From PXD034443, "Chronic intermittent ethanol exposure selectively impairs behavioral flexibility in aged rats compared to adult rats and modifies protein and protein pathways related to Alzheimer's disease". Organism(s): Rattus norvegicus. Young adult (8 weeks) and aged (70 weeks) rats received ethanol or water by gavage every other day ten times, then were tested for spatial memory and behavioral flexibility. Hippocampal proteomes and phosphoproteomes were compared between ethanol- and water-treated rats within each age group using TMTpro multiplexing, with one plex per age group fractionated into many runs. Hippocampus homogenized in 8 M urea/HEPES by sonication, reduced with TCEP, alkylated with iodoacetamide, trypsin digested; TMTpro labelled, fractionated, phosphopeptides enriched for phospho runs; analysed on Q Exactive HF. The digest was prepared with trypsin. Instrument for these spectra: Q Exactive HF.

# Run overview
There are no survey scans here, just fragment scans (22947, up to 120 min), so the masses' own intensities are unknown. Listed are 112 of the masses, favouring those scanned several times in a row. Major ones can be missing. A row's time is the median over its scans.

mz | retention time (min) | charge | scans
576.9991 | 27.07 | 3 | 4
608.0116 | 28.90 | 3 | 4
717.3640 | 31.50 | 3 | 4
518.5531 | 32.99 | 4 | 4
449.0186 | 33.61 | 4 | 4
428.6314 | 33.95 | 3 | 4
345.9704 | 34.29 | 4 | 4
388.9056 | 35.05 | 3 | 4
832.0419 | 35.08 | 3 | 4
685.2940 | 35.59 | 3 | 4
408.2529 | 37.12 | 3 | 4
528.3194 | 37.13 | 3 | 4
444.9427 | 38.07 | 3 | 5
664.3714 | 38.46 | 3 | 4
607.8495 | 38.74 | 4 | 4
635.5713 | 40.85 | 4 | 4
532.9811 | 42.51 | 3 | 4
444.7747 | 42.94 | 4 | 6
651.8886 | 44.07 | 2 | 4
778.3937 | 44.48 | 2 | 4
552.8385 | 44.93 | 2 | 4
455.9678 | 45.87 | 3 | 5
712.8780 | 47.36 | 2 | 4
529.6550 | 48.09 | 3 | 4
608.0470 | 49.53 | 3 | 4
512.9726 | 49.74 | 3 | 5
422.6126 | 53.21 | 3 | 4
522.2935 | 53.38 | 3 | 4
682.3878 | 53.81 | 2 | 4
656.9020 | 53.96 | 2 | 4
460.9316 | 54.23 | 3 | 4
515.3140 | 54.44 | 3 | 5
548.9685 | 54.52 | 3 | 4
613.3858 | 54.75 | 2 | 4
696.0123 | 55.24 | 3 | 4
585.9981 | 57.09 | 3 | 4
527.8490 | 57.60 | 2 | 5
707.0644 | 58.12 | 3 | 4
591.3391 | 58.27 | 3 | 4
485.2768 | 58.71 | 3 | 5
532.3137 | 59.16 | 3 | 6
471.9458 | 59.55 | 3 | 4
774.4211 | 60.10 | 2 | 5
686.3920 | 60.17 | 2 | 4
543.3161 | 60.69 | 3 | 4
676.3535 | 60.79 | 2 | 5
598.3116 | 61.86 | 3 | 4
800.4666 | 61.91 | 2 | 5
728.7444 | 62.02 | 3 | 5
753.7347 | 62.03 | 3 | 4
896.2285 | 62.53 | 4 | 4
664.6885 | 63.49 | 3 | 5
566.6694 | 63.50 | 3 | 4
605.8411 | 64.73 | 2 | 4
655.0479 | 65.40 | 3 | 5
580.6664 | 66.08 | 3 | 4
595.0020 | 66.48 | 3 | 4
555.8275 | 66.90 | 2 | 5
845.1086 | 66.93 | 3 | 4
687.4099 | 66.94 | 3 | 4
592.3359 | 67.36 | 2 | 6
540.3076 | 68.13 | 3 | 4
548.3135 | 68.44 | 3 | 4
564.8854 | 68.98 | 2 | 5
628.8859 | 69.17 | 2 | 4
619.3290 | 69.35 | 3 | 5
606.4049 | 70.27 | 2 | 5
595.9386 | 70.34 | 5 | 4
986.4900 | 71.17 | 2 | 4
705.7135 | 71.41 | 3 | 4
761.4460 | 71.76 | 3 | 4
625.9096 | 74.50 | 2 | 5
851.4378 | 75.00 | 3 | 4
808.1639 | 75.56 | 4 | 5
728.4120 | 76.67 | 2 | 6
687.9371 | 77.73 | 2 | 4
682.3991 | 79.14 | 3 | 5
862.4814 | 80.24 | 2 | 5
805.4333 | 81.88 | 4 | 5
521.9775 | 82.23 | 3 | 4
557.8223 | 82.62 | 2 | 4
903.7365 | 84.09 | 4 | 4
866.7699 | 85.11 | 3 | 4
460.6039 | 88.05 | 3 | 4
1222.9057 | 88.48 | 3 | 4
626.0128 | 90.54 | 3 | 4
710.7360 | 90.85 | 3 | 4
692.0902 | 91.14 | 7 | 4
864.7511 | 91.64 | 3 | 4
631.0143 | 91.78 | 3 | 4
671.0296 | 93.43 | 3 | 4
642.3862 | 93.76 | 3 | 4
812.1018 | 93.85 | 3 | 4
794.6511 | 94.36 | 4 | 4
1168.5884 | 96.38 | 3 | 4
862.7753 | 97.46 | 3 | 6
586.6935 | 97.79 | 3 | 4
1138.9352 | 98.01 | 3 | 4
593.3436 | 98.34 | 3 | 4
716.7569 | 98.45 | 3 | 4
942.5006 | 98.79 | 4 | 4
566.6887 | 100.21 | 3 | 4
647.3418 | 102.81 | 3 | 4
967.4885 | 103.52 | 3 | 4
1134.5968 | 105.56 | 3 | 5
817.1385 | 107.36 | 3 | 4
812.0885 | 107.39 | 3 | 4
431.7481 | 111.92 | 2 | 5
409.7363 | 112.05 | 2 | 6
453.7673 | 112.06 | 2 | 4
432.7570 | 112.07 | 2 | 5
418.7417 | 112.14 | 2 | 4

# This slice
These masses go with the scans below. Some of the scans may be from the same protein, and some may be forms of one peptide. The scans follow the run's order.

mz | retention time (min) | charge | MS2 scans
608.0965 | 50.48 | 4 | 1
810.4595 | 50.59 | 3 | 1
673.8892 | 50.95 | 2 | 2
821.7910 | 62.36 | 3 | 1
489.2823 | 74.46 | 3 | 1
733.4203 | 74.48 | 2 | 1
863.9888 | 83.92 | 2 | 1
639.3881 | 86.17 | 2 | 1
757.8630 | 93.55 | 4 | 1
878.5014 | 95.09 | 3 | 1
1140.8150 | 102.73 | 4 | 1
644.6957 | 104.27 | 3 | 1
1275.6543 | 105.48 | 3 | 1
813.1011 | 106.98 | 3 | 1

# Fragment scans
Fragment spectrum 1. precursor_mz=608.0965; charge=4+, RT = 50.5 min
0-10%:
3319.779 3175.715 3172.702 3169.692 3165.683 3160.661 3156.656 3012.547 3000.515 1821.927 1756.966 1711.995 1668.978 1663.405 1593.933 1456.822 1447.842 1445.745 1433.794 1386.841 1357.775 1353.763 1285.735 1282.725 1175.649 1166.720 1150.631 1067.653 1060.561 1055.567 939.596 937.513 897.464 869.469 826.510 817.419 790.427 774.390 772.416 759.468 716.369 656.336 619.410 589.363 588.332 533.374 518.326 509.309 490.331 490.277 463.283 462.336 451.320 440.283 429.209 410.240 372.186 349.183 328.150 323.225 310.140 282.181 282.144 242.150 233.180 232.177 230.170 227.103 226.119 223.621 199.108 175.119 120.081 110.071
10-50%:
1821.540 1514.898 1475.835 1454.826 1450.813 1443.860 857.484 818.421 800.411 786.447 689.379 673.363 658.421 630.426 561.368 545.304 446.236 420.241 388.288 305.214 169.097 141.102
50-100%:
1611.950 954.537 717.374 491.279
Best candidate: (+304.21)-DAPETPAGK(+304.21)PALQVPSSR [secure, 99%]
Protein: WAS/WASL interacting protein family, member 2 (Wipf2, D3ZUD3)
Fragment assignments: y9 at 954.537; y13 at 1611.950; b2 at 491.279; b4 at 717.374; PAGK(+304.21) internal at 658.421; b5 at 818.421; y4 at 446.236; y11 at 1443.860; b1 at 420.241; y12 at 1514.898; y6 at 673.363; y7 at 786.447; AP internal at 169.097; whole tag at 305.214; b9 at 1475.835; b5-18 at 800.411; AP-28 internal at 141.102; y5 at 545.304; y8 at 857.484; AGK(+304.21) internal at 561.368; a4 at 689.379; GK(+304.21) internal at 490.331; PAG internal at 226.119; PALQ internal at 410.240; PE internal at 227.103; a2 at 463.283; a5 at 790.427; y4-17 at 429.209; PAL internal at 282.181; y10 at 1386.841; y1 at 175.119; PALQV internal at 509.309; b3 at 588.332; a9 at 1447.842; y9-17 at 937.513; PAGK(+304.21)PA internal at 826.510; y6-17 at 656.336; b6-18 at 897.464; TP internal at 199.108; y13-18 at 1593.933; PET internal at 328.150; PET-18 internal at 310.140; LQ internal at 242.150; y4^2 at 223.621; y3 at 349.183; GK(+304.21)-28 internal at 462.336

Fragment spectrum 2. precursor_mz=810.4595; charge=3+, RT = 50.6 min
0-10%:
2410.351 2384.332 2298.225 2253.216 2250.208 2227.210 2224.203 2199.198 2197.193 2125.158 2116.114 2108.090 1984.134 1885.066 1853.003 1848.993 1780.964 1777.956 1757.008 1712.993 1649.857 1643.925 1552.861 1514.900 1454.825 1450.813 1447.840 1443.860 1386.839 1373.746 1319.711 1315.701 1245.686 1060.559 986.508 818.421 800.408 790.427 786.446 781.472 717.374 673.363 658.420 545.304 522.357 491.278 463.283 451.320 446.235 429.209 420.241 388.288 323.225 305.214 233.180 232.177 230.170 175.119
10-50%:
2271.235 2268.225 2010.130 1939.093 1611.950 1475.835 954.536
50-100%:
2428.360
Same neutral mass as scan 1, at another charge and at about the same time. Recurring here: that scan's y5, y6, y7, y9, y10, y11, y12 and y13.
Best candidate: (+304.21)-DAPETPAGK(+304.21)PALQVPSSR [secure, 99%]
Protein: WAS/WASL interacting protein family, member 2 (Wipf2, D3ZUD3)
Fragment assignments: y9 at 954.536; y13 at 1611.950; y16 at 1939.093; b9 at 1475.835; y17 at 2010.130; b1 at 420.241; y4 at 446.235; b2 at 491.278; b5 at 818.421; y14 at 1712.993; y11 at 1443.860; b4 at 717.374; b13 at 1885.066; b14 at 1984.134; y6 at 673.363; y5 at 545.304; y7 at 786.446; whole tag at 305.214; a9 at 1447.840; y1 at 175.119; b12 at 1757.008; y4-17 at 429.209; y10 at 1386.839; b11 at 1643.925; y12 at 1514.900; b7 at 986.508; b5-18 at 800.408; a2 at 463.283; a5 at 790.427; PAGK(+304.21) internal at 658.420

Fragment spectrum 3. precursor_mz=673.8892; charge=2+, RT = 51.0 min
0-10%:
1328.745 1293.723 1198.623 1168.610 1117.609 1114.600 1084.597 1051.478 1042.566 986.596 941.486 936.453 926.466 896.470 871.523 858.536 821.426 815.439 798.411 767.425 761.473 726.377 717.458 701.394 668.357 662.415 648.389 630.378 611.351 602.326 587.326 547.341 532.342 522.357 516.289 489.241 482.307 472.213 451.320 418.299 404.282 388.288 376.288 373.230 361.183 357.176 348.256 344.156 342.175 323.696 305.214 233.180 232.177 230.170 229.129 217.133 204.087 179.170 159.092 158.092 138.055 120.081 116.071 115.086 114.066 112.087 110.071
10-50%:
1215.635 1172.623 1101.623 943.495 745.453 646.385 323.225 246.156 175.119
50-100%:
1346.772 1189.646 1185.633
Best candidate: (+304.21)-VQNVLQDAR [secure, 99%]
Protein: RCG56853, isoform CRA_a (Slc25a53, A6KNU8)
Fragment assignments: parent at 1346.772; y2 at 246.156; y8 at 943.495; b7 at 1101.623; b4 at 745.453; y1 at 175.119; b3 at 646.385; b1 at 404.282; whole tag at 305.214; b5 at 858.536; b2 at 532.342; a1 at 376.288; y7 at 815.439; a4 at 717.458; y5 at 602.326; y1-17 at 158.092; y8-17 at 926.466; y2-17 at 229.129; QNV internal at 342.175; y6 at 701.394; y7-17 at 798.411; y3 at 361.183; b6 at 986.596; b7-17 at 1084.597; y3-17 at 344.156; immonium R-17 at 112.087; y4 at 489.241; y4-17 at 472.213; LQD internal at 357.176

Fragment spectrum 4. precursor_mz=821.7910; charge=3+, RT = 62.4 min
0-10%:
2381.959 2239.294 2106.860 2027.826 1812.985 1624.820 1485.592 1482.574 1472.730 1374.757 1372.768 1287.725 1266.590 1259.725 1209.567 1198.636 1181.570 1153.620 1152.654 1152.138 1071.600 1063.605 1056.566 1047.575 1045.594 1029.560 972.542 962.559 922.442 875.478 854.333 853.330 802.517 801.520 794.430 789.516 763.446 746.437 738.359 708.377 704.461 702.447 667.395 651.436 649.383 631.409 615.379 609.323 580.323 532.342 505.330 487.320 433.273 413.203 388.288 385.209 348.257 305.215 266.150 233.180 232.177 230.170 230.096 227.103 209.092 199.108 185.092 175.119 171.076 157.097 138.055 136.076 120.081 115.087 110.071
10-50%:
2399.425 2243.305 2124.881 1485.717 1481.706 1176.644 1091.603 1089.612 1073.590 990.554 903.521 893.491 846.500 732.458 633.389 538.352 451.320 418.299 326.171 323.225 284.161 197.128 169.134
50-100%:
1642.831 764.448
Best candidate: (+304.21)-LSQVNGSTPVSPVEPESK(+304.21) [secure, 99%]
Protein: Myb-binding protein 1A (Mybbp1a, O35821)
Fragment assignments: y4 at 764.448; b8 at 1091.603; y7 at 1089.612; b4 at 732.458; b8-18 at 1073.590; b3 at 633.389; y2 at 538.352; b6 at 903.521; b7 at 990.554; PV-28 internal at 169.134; y1 at 451.320; PVS internal at 284.161; y5 at 893.491; b5 at 846.500; PV internal at 197.128; b1 at 418.299; y8 at 1176.644; PVE internal at 326.171; b7-18 at 972.542; whole tag at 305.215; y3 at 667.395; y5-18 at 875.478; y10 at 1372.768; b10 at 1287.725; SPVE internal at 413.203; b11 at 1374.757; a8 at 1063.605; b2 at 505.330; PVS-18 internal at 266.150; PVSPVE internal at 609.323; SP internal at 185.092; TP internal at 199.108; b3-18 at 615.379; a4 at 704.461; EP internal at 227.103; a7 at 962.559; STPV internal at 385.209; y7-18 at 1071.600; y3-18 at 649.383; y4-18 at 746.437; SP-28 internal at 157.097; a10 at 1259.725; EP-18 internal at 209.092; b2-18 at 487.320

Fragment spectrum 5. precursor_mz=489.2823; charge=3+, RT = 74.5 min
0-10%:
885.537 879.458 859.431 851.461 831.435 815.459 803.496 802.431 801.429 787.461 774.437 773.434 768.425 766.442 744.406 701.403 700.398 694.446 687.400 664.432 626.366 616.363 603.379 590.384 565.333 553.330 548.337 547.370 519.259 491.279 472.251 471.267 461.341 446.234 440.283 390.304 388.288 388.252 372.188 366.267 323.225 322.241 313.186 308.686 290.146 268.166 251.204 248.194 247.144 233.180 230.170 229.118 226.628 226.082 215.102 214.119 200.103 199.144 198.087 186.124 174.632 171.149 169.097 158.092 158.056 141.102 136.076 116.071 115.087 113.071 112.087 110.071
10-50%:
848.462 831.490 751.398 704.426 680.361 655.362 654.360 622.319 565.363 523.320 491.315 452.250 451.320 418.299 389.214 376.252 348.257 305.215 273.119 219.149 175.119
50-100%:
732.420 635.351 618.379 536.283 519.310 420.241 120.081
Best candidate: (+304.21)-DVVNVVFVDR [secure, 99%]
Protein: Ferredoxin-2, mitochondrial (Fdx2, A6JNN6)
Fragment assignments: b4 at 732.420; b2 at 519.310; y4 at 536.283; immonium F at 120.081; y5 at 635.351; b3 at 618.379; b1 at 420.241; y1 at 175.119; y7 at 848.462; whole tag at 305.215; y3 at 389.214; VF-28 internal at 219.149; b5 at 831.490; a2 at 491.315; y2-17 at 273.119; a4 at 704.426; VN internal at 214.119; VN-28 internal at 186.124; VF internal at 247.144; y1-17 at 158.092; y2 at 290.146; y4-17 at 519.259; a3 at 590.384; y3-17 at 372.188; a5 at 803.496; VV-28 internal at 171.149; VVN internal at 313.186; immonium R-17 at 112.087; y7-17 at 831.435; VV internal at 199.144; VD internal at 215.102

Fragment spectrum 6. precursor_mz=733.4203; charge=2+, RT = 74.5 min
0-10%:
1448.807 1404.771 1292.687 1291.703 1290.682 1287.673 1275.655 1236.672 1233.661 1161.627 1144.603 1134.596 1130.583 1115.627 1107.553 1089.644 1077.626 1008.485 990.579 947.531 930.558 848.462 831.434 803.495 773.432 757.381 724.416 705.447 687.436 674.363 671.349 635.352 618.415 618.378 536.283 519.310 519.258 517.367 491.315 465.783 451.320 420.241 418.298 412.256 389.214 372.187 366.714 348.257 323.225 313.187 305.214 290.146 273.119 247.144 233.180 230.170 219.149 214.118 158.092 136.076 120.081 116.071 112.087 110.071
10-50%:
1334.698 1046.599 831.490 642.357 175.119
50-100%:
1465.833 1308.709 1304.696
The same neutral mass as scan 5, in a different charge state and at about the same time. Recurring here: that scan's b3, b5, y1, y2, y3, y4, y5 and y7.
Best candidate: (+304.21)-DVVNVVFVDR [secure, 99%]
Protein: Ferredoxin-2, mitochondrial (Fdx2, A6JNN6)
Fragment assignments: parent at 1465.833; y1 at 175.119; y9 at 1046.599; b5 at 831.490; b1 at 420.241; b6 at 930.558; b3 at 618.378; y8 at 947.531; b2 at 519.310; y7 at 848.462; immonium F at 120.081; whole tag at 305.214; y5 at 635.352; b7 at 1077.626; y2-17 at 273.119; y4 at 536.283; VVN internal at 313.187; y1-17 at 158.092; a5 at 803.495; y7-17 at 831.434; immonium R-17 at 112.087; y2 at 290.146; y4-17 at 519.258; VVNV internal at 412.256; y3 at 389.214; y3-17 at 372.187; a2 at 491.315; parent-18^2 at 724.416

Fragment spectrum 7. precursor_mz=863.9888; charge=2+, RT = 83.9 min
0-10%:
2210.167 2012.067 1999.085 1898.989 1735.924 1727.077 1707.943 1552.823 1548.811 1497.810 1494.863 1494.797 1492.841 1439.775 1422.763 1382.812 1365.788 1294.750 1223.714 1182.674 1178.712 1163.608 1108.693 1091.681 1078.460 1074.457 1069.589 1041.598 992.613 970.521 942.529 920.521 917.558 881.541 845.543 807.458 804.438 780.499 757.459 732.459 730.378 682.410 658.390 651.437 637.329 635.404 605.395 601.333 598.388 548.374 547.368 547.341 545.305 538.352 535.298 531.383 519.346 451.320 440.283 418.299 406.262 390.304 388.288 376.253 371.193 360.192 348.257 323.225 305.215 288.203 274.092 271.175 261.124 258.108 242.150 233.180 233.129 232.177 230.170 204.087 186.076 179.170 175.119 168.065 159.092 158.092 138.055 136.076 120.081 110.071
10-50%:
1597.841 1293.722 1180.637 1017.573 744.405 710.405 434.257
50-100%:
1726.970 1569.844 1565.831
Best candidate: (+304.21)-EIYPYVIQELR [secure, 99%]
Protein: Cytochrome c oxidase subunit 5A, mitochondrial (Cox5a, P11240)
Fragment assignments: parent at 1726.970; y8 at 1017.573; b3 at 710.405; b1 at 434.257; y10 at 1293.722; y9 at 1180.637; b2 at 547.341; y1 at 175.119; b5 at 970.521; b6 at 1069.589; y2 at 288.203; whole tag at 305.215; immonium Y at 136.076; a1 at 406.262; b7 at 1182.674; PYV internal at 360.192; a3 at 682.410; a2 at 519.346; b4 at 807.458; y5 at 658.390; PYVIQE internal at 730.378; y1-17 at 158.092; y2-17 at 271.175; b9 at 1439.775; y4 at 545.305; y6 at 757.459; y9-17 at 1163.608; y7 at 920.521; IQE internal at 371.193; PYVIQ internal at 601.333; a5 at 942.529; a6 at 1041.598

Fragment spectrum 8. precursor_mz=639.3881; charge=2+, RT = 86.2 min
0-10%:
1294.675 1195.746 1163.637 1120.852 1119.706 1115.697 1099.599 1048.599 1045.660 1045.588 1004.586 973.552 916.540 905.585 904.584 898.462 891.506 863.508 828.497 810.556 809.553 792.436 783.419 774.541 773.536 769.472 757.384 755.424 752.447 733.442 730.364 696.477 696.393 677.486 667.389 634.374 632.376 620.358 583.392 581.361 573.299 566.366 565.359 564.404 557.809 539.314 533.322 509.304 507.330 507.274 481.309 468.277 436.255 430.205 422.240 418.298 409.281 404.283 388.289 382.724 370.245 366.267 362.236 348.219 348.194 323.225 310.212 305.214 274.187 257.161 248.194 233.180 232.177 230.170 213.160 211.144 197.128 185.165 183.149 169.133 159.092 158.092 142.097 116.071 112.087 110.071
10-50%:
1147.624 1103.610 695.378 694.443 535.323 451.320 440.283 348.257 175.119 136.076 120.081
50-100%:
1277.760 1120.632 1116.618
Best candidate: (+304.21)-GFWPVLVR [secure, 99%]
Protein: RCG56853, isoform CRA_a (Slc25a53, A6KNU8)
Fragment assignments: parent at 1277.760; y1 at 175.119; b3 at 695.378; immonium F at 120.081; whole tag at 305.214; b5 at 891.506; y5 at 583.392; y5-17 at 566.366; immonium W at 159.092; b2 at 509.304; b6 at 1004.586; a3 at 667.389; b4 at 792.436; y6 at 769.472; y1-17 at 158.092; y2-17 at 257.161; y3-17 at 370.245; b1 at 362.236; y7 at 916.540; a2 at 481.309; y2 at 274.187; a5 at 863.508; y6-17 at 752.447; immonium R-17 at 112.087

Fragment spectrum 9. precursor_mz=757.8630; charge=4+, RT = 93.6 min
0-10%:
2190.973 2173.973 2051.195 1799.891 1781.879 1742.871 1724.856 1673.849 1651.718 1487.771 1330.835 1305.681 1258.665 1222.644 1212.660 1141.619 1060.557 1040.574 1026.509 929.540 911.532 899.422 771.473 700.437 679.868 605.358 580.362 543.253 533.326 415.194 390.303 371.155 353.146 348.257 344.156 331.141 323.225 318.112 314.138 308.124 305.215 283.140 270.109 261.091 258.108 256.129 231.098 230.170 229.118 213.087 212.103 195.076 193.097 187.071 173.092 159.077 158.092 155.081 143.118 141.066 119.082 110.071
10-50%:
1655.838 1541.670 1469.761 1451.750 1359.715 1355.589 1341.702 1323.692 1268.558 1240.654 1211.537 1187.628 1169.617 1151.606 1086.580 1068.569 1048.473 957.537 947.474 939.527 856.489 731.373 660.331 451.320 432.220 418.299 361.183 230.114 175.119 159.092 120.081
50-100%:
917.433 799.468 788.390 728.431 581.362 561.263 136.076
Best candidate: (+304.21)-IYFAGTETATQWSGYMEGAVEAGER [secure, 99%]
Protein: Amine oxidase [flavin-containing] A (Maoa, P21396)
Fragment assignments: y8 at 788.390; b3 at 728.431; b4 at 799.468; y9 at 917.433; immonium Y at 136.076; b2 at 581.362; y5 at 561.263; b5 at 856.489; y10 at 1048.473; y6 at 660.331; immonium F at 120.081; y4 at 432.220; b6 at 957.537; immonium W at 159.092; y13 at 1355.589; y12 at 1268.558; b1 at 418.299; b9-18 at 1240.654; b6-18 at 939.527; b8-18 at 1169.617; b7-18 at 1068.569; b7 at 1086.580; b11-18 at 1469.761; b8 at 1187.628; b10-18 at 1341.702; y7 at 731.373; y1 at 175.119; y3 at 361.183; y14 at 1541.670; TQ internal at 230.114; b10 at 1359.715; b12-18 at 1655.838; y11 at 1211.537; b9 at 1258.665; b14-18 at 1799.891; TQ-18 internal at 212.103; ME internal at 261.091; TE-18 internal at 213.087; b12 at 1673.849; a3 at 700.437; whole tag at 305.215; y9-18 at 899.422; a1 at 390.303; y4-17 at 415.194; b11 at 1487.771; a6 at 929.540; TA internal at 173.092; GT-18 internal at 141.066; y5-18 at 543.253; GT internal at 159.077; b13-18 at 1742.871; MEG internal at 318.112; SGY internal at 308.124; VE internal at 229.118; EG internal at 187.071; y3-17 at 344.156; TA-18 internal at 155.081; TE internal at 231.098; WSG internal at 331.141; EGA internal at 258.108; a4 at 771.473; y1-17 at 158.092; y15-18 at 1651.718

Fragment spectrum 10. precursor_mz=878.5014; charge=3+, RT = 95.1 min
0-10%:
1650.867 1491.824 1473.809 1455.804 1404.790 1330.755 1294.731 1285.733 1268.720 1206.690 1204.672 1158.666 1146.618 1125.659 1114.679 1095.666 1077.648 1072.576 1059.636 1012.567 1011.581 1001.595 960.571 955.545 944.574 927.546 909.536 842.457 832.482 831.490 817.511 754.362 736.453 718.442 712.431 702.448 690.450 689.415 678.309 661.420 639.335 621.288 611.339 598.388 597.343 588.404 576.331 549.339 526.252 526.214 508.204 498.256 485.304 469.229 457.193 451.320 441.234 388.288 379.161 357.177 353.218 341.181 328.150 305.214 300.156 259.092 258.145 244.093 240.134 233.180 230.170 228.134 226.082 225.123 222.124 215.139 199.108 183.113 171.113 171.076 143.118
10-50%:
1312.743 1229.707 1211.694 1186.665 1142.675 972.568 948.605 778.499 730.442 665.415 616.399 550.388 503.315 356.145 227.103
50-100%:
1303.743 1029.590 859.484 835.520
Best candidate: (+304.21)-PTLNELGISTPEELGLDK(+304.21)V [secure, 99%]
Protein: Cytochrome c oxidase subunit 5A, mitochondrial (Cox5a, P11240)
Fragment assignments: b5 at 859.484; b7 at 1029.590; y5 at 835.520; y9 at 1303.743; b6 at 972.568; y3 at 665.415; b8 at 1142.675; b4 at 730.442; y2 at 550.388; PEE internal at 356.145; b3 at 616.399; b10-18 at 1312.743; y6 at 948.605; y4 at 778.499; PE internal at 227.103; b9 at 1229.707; b2 at 503.315; b9-18 at 1211.694; b10 at 1330.755; y7 at 1077.648; GLDK(+304.21) internal at 718.442; y9-18 at 1285.733; PEEL internal at 469.229; whole tag at 305.214; TP internal at 199.108; y11 at 1491.824; a8 at 1114.679; NE internal at 244.093; b3-18 at 598.388; b7-17 at 1012.567; LG-28 internal at 143.118; y10 at 1404.790; b5-17 at 842.457; PEELG internal at 526.252; a6 at 944.574; y8 at 1206.690; a5 at 831.490; a3 at 588.404; TPE internal at 328.150; LG internal at 171.113; TPEE internal at 457.193; b6-17 at 955.545; GIS-18 internal at 240.134; y5-18 at 817.511; y7-18 at 1059.636; b2-18 at 485.304; ELG internal at 300.156; LDK(+304.21) internal at 661.420; LNE internal at 357.177; PEELGL internal at 639.335; NE-18 internal at 226.082; GIS internal at 258.145; b7-18 at 1011.581; b4-18 at 712.431; TL internal at 215.139; EE internal at 259.092; LN internal at 228.134; y11-18 at 1473.809; a4 at 702.448; a7 at 1001.595

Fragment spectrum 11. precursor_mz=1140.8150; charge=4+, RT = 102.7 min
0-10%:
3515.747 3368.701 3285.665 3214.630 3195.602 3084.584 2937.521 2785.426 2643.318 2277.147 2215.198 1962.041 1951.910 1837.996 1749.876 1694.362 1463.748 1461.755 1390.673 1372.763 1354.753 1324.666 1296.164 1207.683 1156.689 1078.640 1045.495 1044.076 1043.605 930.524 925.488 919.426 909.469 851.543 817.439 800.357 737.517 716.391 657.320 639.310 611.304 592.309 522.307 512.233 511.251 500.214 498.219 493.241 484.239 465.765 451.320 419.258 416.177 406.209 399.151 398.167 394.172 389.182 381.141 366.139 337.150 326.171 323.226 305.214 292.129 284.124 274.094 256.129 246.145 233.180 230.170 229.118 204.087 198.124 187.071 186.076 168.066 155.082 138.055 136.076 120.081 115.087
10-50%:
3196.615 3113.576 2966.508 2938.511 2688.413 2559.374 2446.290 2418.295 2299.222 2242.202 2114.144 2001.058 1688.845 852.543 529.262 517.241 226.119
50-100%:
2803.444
Best candidate: (+304.21)-K(+304.21)DPEERPTFEYLQGFLEDYFTATEPQYQPGENL [secure, 99%]
Protein: Tyrosine-protein kinase Fyn (Fyn, Q62844)
Fragment assignments: b18 at 2803.444; y5 at 529.262; b2 at 852.543; b14 at 2299.222; b15 at 2446.290; b19 at 2966.508; b13 at 2242.202; b16 at 2559.374; b12 at 2114.144; b17 at 2688.413; a15 at 2418.295; PQ internal at 226.119; b20 at 3113.576; b11 at 2001.058; PQYQ internal at 517.241; a19 at 2938.511; b21-18 at 3196.615; immonium Y at 136.076; b21 at 3214.630; immonium F at 120.081; y9 at 1045.495; b10 at 1837.996; b18-18 at 2785.426; PGE internal at 284.124; b23-18 at 3368.701; b24 at 3515.747; PQY internal at 389.182; PGEN internal at 398.167; y6-18 at 639.310; y6 at 657.320; PG internal at 155.082; y5-17 at 512.233; QY internal at 292.129; y2 at 246.145; y5-18 at 511.251; PQ-28 internal at 198.124; b22 at 3285.665; GE internal at 187.071; b5 at 1207.683; b24-17^2 at 1749.876; whole tag at 305.214; b1 at 737.517; b4 at 1078.640; y2-17 at 229.118

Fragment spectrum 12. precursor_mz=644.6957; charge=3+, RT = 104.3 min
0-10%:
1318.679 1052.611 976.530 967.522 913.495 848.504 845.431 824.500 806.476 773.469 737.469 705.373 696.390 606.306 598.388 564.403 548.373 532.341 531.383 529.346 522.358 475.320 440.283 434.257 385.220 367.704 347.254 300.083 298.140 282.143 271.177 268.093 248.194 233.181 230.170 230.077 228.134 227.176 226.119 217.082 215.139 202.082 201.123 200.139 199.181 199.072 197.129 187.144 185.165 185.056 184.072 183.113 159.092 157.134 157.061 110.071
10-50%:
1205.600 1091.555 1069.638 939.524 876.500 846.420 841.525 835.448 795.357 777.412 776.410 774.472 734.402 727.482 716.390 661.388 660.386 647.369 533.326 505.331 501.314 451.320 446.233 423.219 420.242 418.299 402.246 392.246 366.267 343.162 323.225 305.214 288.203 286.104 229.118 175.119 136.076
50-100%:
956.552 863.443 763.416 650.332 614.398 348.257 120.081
Best candidate: (+304.21)-N(+0.98)LNSEIDNILVNLR [secure, 99%]
Protein: Trifunctional enzyme subunit alpha, mitochondrial (Hadha, Q64428)
Fragment assignments: y5 at 614.398; b5 at 863.443; y8 at 956.552; b3 at 647.369; b1 at 420.242; b2 at 533.326; b4-18 at 716.390; y4 at 501.314; y7 at 841.525; b4 at 734.402; y1 at 175.119; y9 at 1069.638; y6 at 727.482; a1 at 392.246; whole tag at 305.214; b7 at 1091.555; b5-17 at 846.420; y8-17 at 939.524; b8 at 1205.600; y3 at 402.246; ID internal at 229.118; a2 at 505.331; IDN internal at 343.162; y2 at 288.203; a5 at 835.448; ID-28 internal at 201.123; LN-28 internal at 200.139; DN internal at 230.077; b5-18 at 845.431; LN internal at 228.134; b9 at 1318.679; NS-18 internal at 184.072; b6 at 976.530; SE-18 internal at 199.072; IL-28 internal at 199.181; y3-17 at 385.220; y9-17 at 1052.611; SE internal at 217.082; y7-17 at 824.500; NILV internal at 440.283; NS internal at 202.082; y2-17 at 271.177; IL internal at 227.176

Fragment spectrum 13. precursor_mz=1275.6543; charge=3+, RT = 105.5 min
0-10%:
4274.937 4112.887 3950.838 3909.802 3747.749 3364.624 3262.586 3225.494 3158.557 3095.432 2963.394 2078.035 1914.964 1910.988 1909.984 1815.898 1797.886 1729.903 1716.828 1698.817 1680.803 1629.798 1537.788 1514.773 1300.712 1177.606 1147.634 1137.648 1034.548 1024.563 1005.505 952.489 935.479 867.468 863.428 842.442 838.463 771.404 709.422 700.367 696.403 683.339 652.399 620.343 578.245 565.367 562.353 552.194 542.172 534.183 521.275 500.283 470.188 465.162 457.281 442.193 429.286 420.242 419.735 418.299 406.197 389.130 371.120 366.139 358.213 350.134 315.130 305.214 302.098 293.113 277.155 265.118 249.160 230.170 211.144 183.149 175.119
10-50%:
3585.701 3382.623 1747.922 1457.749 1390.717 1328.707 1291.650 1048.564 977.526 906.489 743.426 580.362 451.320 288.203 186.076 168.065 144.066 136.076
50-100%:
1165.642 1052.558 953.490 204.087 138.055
Best candidate: (+304.21)-LFSGEDVLYEGDSVVYPLFVNEAAYYEK(+304.21) [secure, 99%]
Protein: N-acyl-aromatic-L-amino acid amidohydrolase (carboxylate-forming) (Acy3, Q5M876)
Fragment assignments: b8 at 1165.642; b7 at 1052.558; b6 at 953.490; b9 at 1328.707; y3 at 743.426; y12 at 1747.922; y4 at 906.489; y5 at 977.526; b10 at 1457.749; y8 at 1291.650; y6 at 1048.564; y1 at 451.320; y2 at 580.362; immonium Y at 136.076; y9 at 1390.717; b13 at 1716.828; b15 at 1914.964; PLF internal at 358.213; YE internal at 293.113; b5 at 838.463; b2 at 565.367; y7 at 1177.606; b1 at 418.299; PL internal at 211.144; b13-18 at 1698.817; b14-18 at 1797.886; b12 at 1629.798; y13 at 1910.988; y10 at 1537.788; b3 at 652.399; YEGD internal at 465.162; PLFVNE internal at 700.367; a7 at 1024.563; b14 at 1815.898; PLFV internal at 457.281; b11 at 1514.773; PL-28 internal at 183.149; b8-18 at 1147.634; whole tag at 305.214; b6-18 at 935.479; y12-18 at 1729.903; b7-18 at 1034.548; SGED internal at 389.130; GED internal at 302.098; LYE internal at 406.197; a9 at 1300.712; b16 at 2078.035; b4 at 709.422; LY internal at 277.155; YEG internal at 350.134; LY-28 internal at 249.160; a8 at 1137.648; YE-28 internal at 265.118; YPLF internal at 521.275; y2-18 at 562.353; NEA internal at 315.130

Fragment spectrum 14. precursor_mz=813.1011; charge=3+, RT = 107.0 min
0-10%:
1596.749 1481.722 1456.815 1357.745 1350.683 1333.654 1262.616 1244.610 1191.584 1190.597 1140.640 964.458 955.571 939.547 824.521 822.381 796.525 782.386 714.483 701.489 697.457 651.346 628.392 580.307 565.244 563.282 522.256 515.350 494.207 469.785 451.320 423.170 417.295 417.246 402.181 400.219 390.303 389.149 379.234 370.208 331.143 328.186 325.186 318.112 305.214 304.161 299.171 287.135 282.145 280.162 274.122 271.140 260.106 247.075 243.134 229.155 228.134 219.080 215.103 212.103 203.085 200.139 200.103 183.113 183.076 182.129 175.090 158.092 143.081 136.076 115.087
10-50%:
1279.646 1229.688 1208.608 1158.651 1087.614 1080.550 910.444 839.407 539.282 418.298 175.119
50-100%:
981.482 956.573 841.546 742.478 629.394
Best candidate: (+304.21)-LPNLVDMAAQVAAGMAYIER [secure, 99%]
Protein: Tyrosine-protein kinase Fyn (Fyn, Q62844)
Fragment assignments: b6 at 956.573; b4 at 742.478; y9 at 981.482; b3 at 629.394; b5 at 841.546; y7 at 839.407; b1 at 418.298; y8 at 910.444; y10 at 1080.550; b8 at 1158.651; b7 at 1087.614; y11 at 1208.608; y12 at 1279.646; b9 at 1229.688; y1 at 175.119; PNLVD internal at 539.282; y6 at 782.386; y5 at 651.346; b11 at 1456.815; y13 at 1350.683; AQ internal at 200.103; y11-17 at 1191.584; y4 at 580.307; DMA internal at 318.112; a4 at 714.483; y15 at 1596.749; y2 at 304.161; b6-17 at 939.547; LVD internal at 328.186; y3 at 417.246; AQV internal at 299.171; DM internal at 247.075; a1 at 390.303; AAQ internal at 271.140; AA internal at 143.081; MAAQ internal at 402.181; NL-28 internal at 200.139; MA internal at 203.085; y11-18 at 1190.597; AGM internal at 260.106; DMAA internal at 389.149; NL internal at 228.134; y14 at 1481.722; AAGM internal at 331.143; PN internal at 212.103; DM-28 internal at 219.080; y12-17 at 1262.616; b10 at 1357.745; y2-17 at 287.135; VD internal at 215.103; b2 at 515.350; PNL internal at 325.186; AA-28 internal at 115.087; y4-17^2 at 282.145; y4-17 at 563.282; whole tag at 305.214; y3-17 at 400.219; b8-18 at 1140.640; MA-28 internal at 175.090; immonium Y at 136.076; b5-17 at 824.521; AAQV internal at 370.208; MAA internal at 274.122; y13-17 at 1333.654; IE internal at 243.134; y7-17 at 822.381; y1-17 at 158.092; y9-17 at 964.458; GMAY internal at 423.170

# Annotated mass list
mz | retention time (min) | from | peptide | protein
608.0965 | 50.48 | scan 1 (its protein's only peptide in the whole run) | (+304.21)-DAPETPAGK(+304.21)PALQVPSSR | Wipf2 (rests on one peptide)
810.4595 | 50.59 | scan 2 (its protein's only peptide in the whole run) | (+304.21)-DAPETPAGK(+304.21)PALQVPSSR | Wipf2 (rests on one peptide)
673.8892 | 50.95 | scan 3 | (+304.21)-VQNVLQDAR | Slc25a53
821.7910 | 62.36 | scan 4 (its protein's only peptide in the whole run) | (+304.21)-LSQVNGSTPVSPVEPESK(+304.21) | Mybbp1a (rests on one peptide)
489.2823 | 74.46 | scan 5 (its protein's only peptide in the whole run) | (+304.21)-DVVNVVFVDR | Fdx2 (rests on one peptide)
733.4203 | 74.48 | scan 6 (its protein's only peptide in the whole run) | (+304.21)-DVVNVVFVDR | Fdx2 (rests on one peptide)
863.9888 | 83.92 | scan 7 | (+304.21)-EIYPYVIQELR | Cox5a
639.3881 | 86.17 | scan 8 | (+304.21)-GFWPVLVR | Slc25a53
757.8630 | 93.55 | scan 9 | (+304.21)-IYFAGTETATQWSGYMEGAVEAGER | Maoa
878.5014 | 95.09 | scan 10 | (+304.21)-PTLNELGISTPEELGLDK(+304.21)V | Cox5a
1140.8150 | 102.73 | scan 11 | (+304.21)-K(+304.21)DPEERPTFEYLQGFLEDYFTATEPQYQPGENL | Fyn
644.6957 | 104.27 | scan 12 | (+304.21)-N(+0.98)LNSEIDNILVNLR | Hadha
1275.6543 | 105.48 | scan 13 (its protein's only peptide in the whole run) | (+304.21)-LFSGEDVLYEGDSVVYPLFVNEAAYYEK(+304.21) | Acy3 (rests on one peptide)
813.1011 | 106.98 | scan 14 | (+304.21)-LPNLVDMAAQVAAGMAYIER | Fyn

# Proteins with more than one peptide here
- Scans 3 and 8: 2 peptides of RCG56853, isoform CRA_a (Slc25a53, A6KNU8). These scans cover residues 171-179 and 210-217 of its 339 residues.
- Scans 7 and 10: 2 peptides of Cytochrome c oxidase subunit 5A, mitochondrial (Cox5a, P11240). These scans cover residues 117-146 of its 146 residues.
- Scans 11 and 14: 2 peptides of Tyrosine-protein kinase Fyn (Fyn, Q62844). These scans cover residues 364-383 and 505-537 of its 537 residues.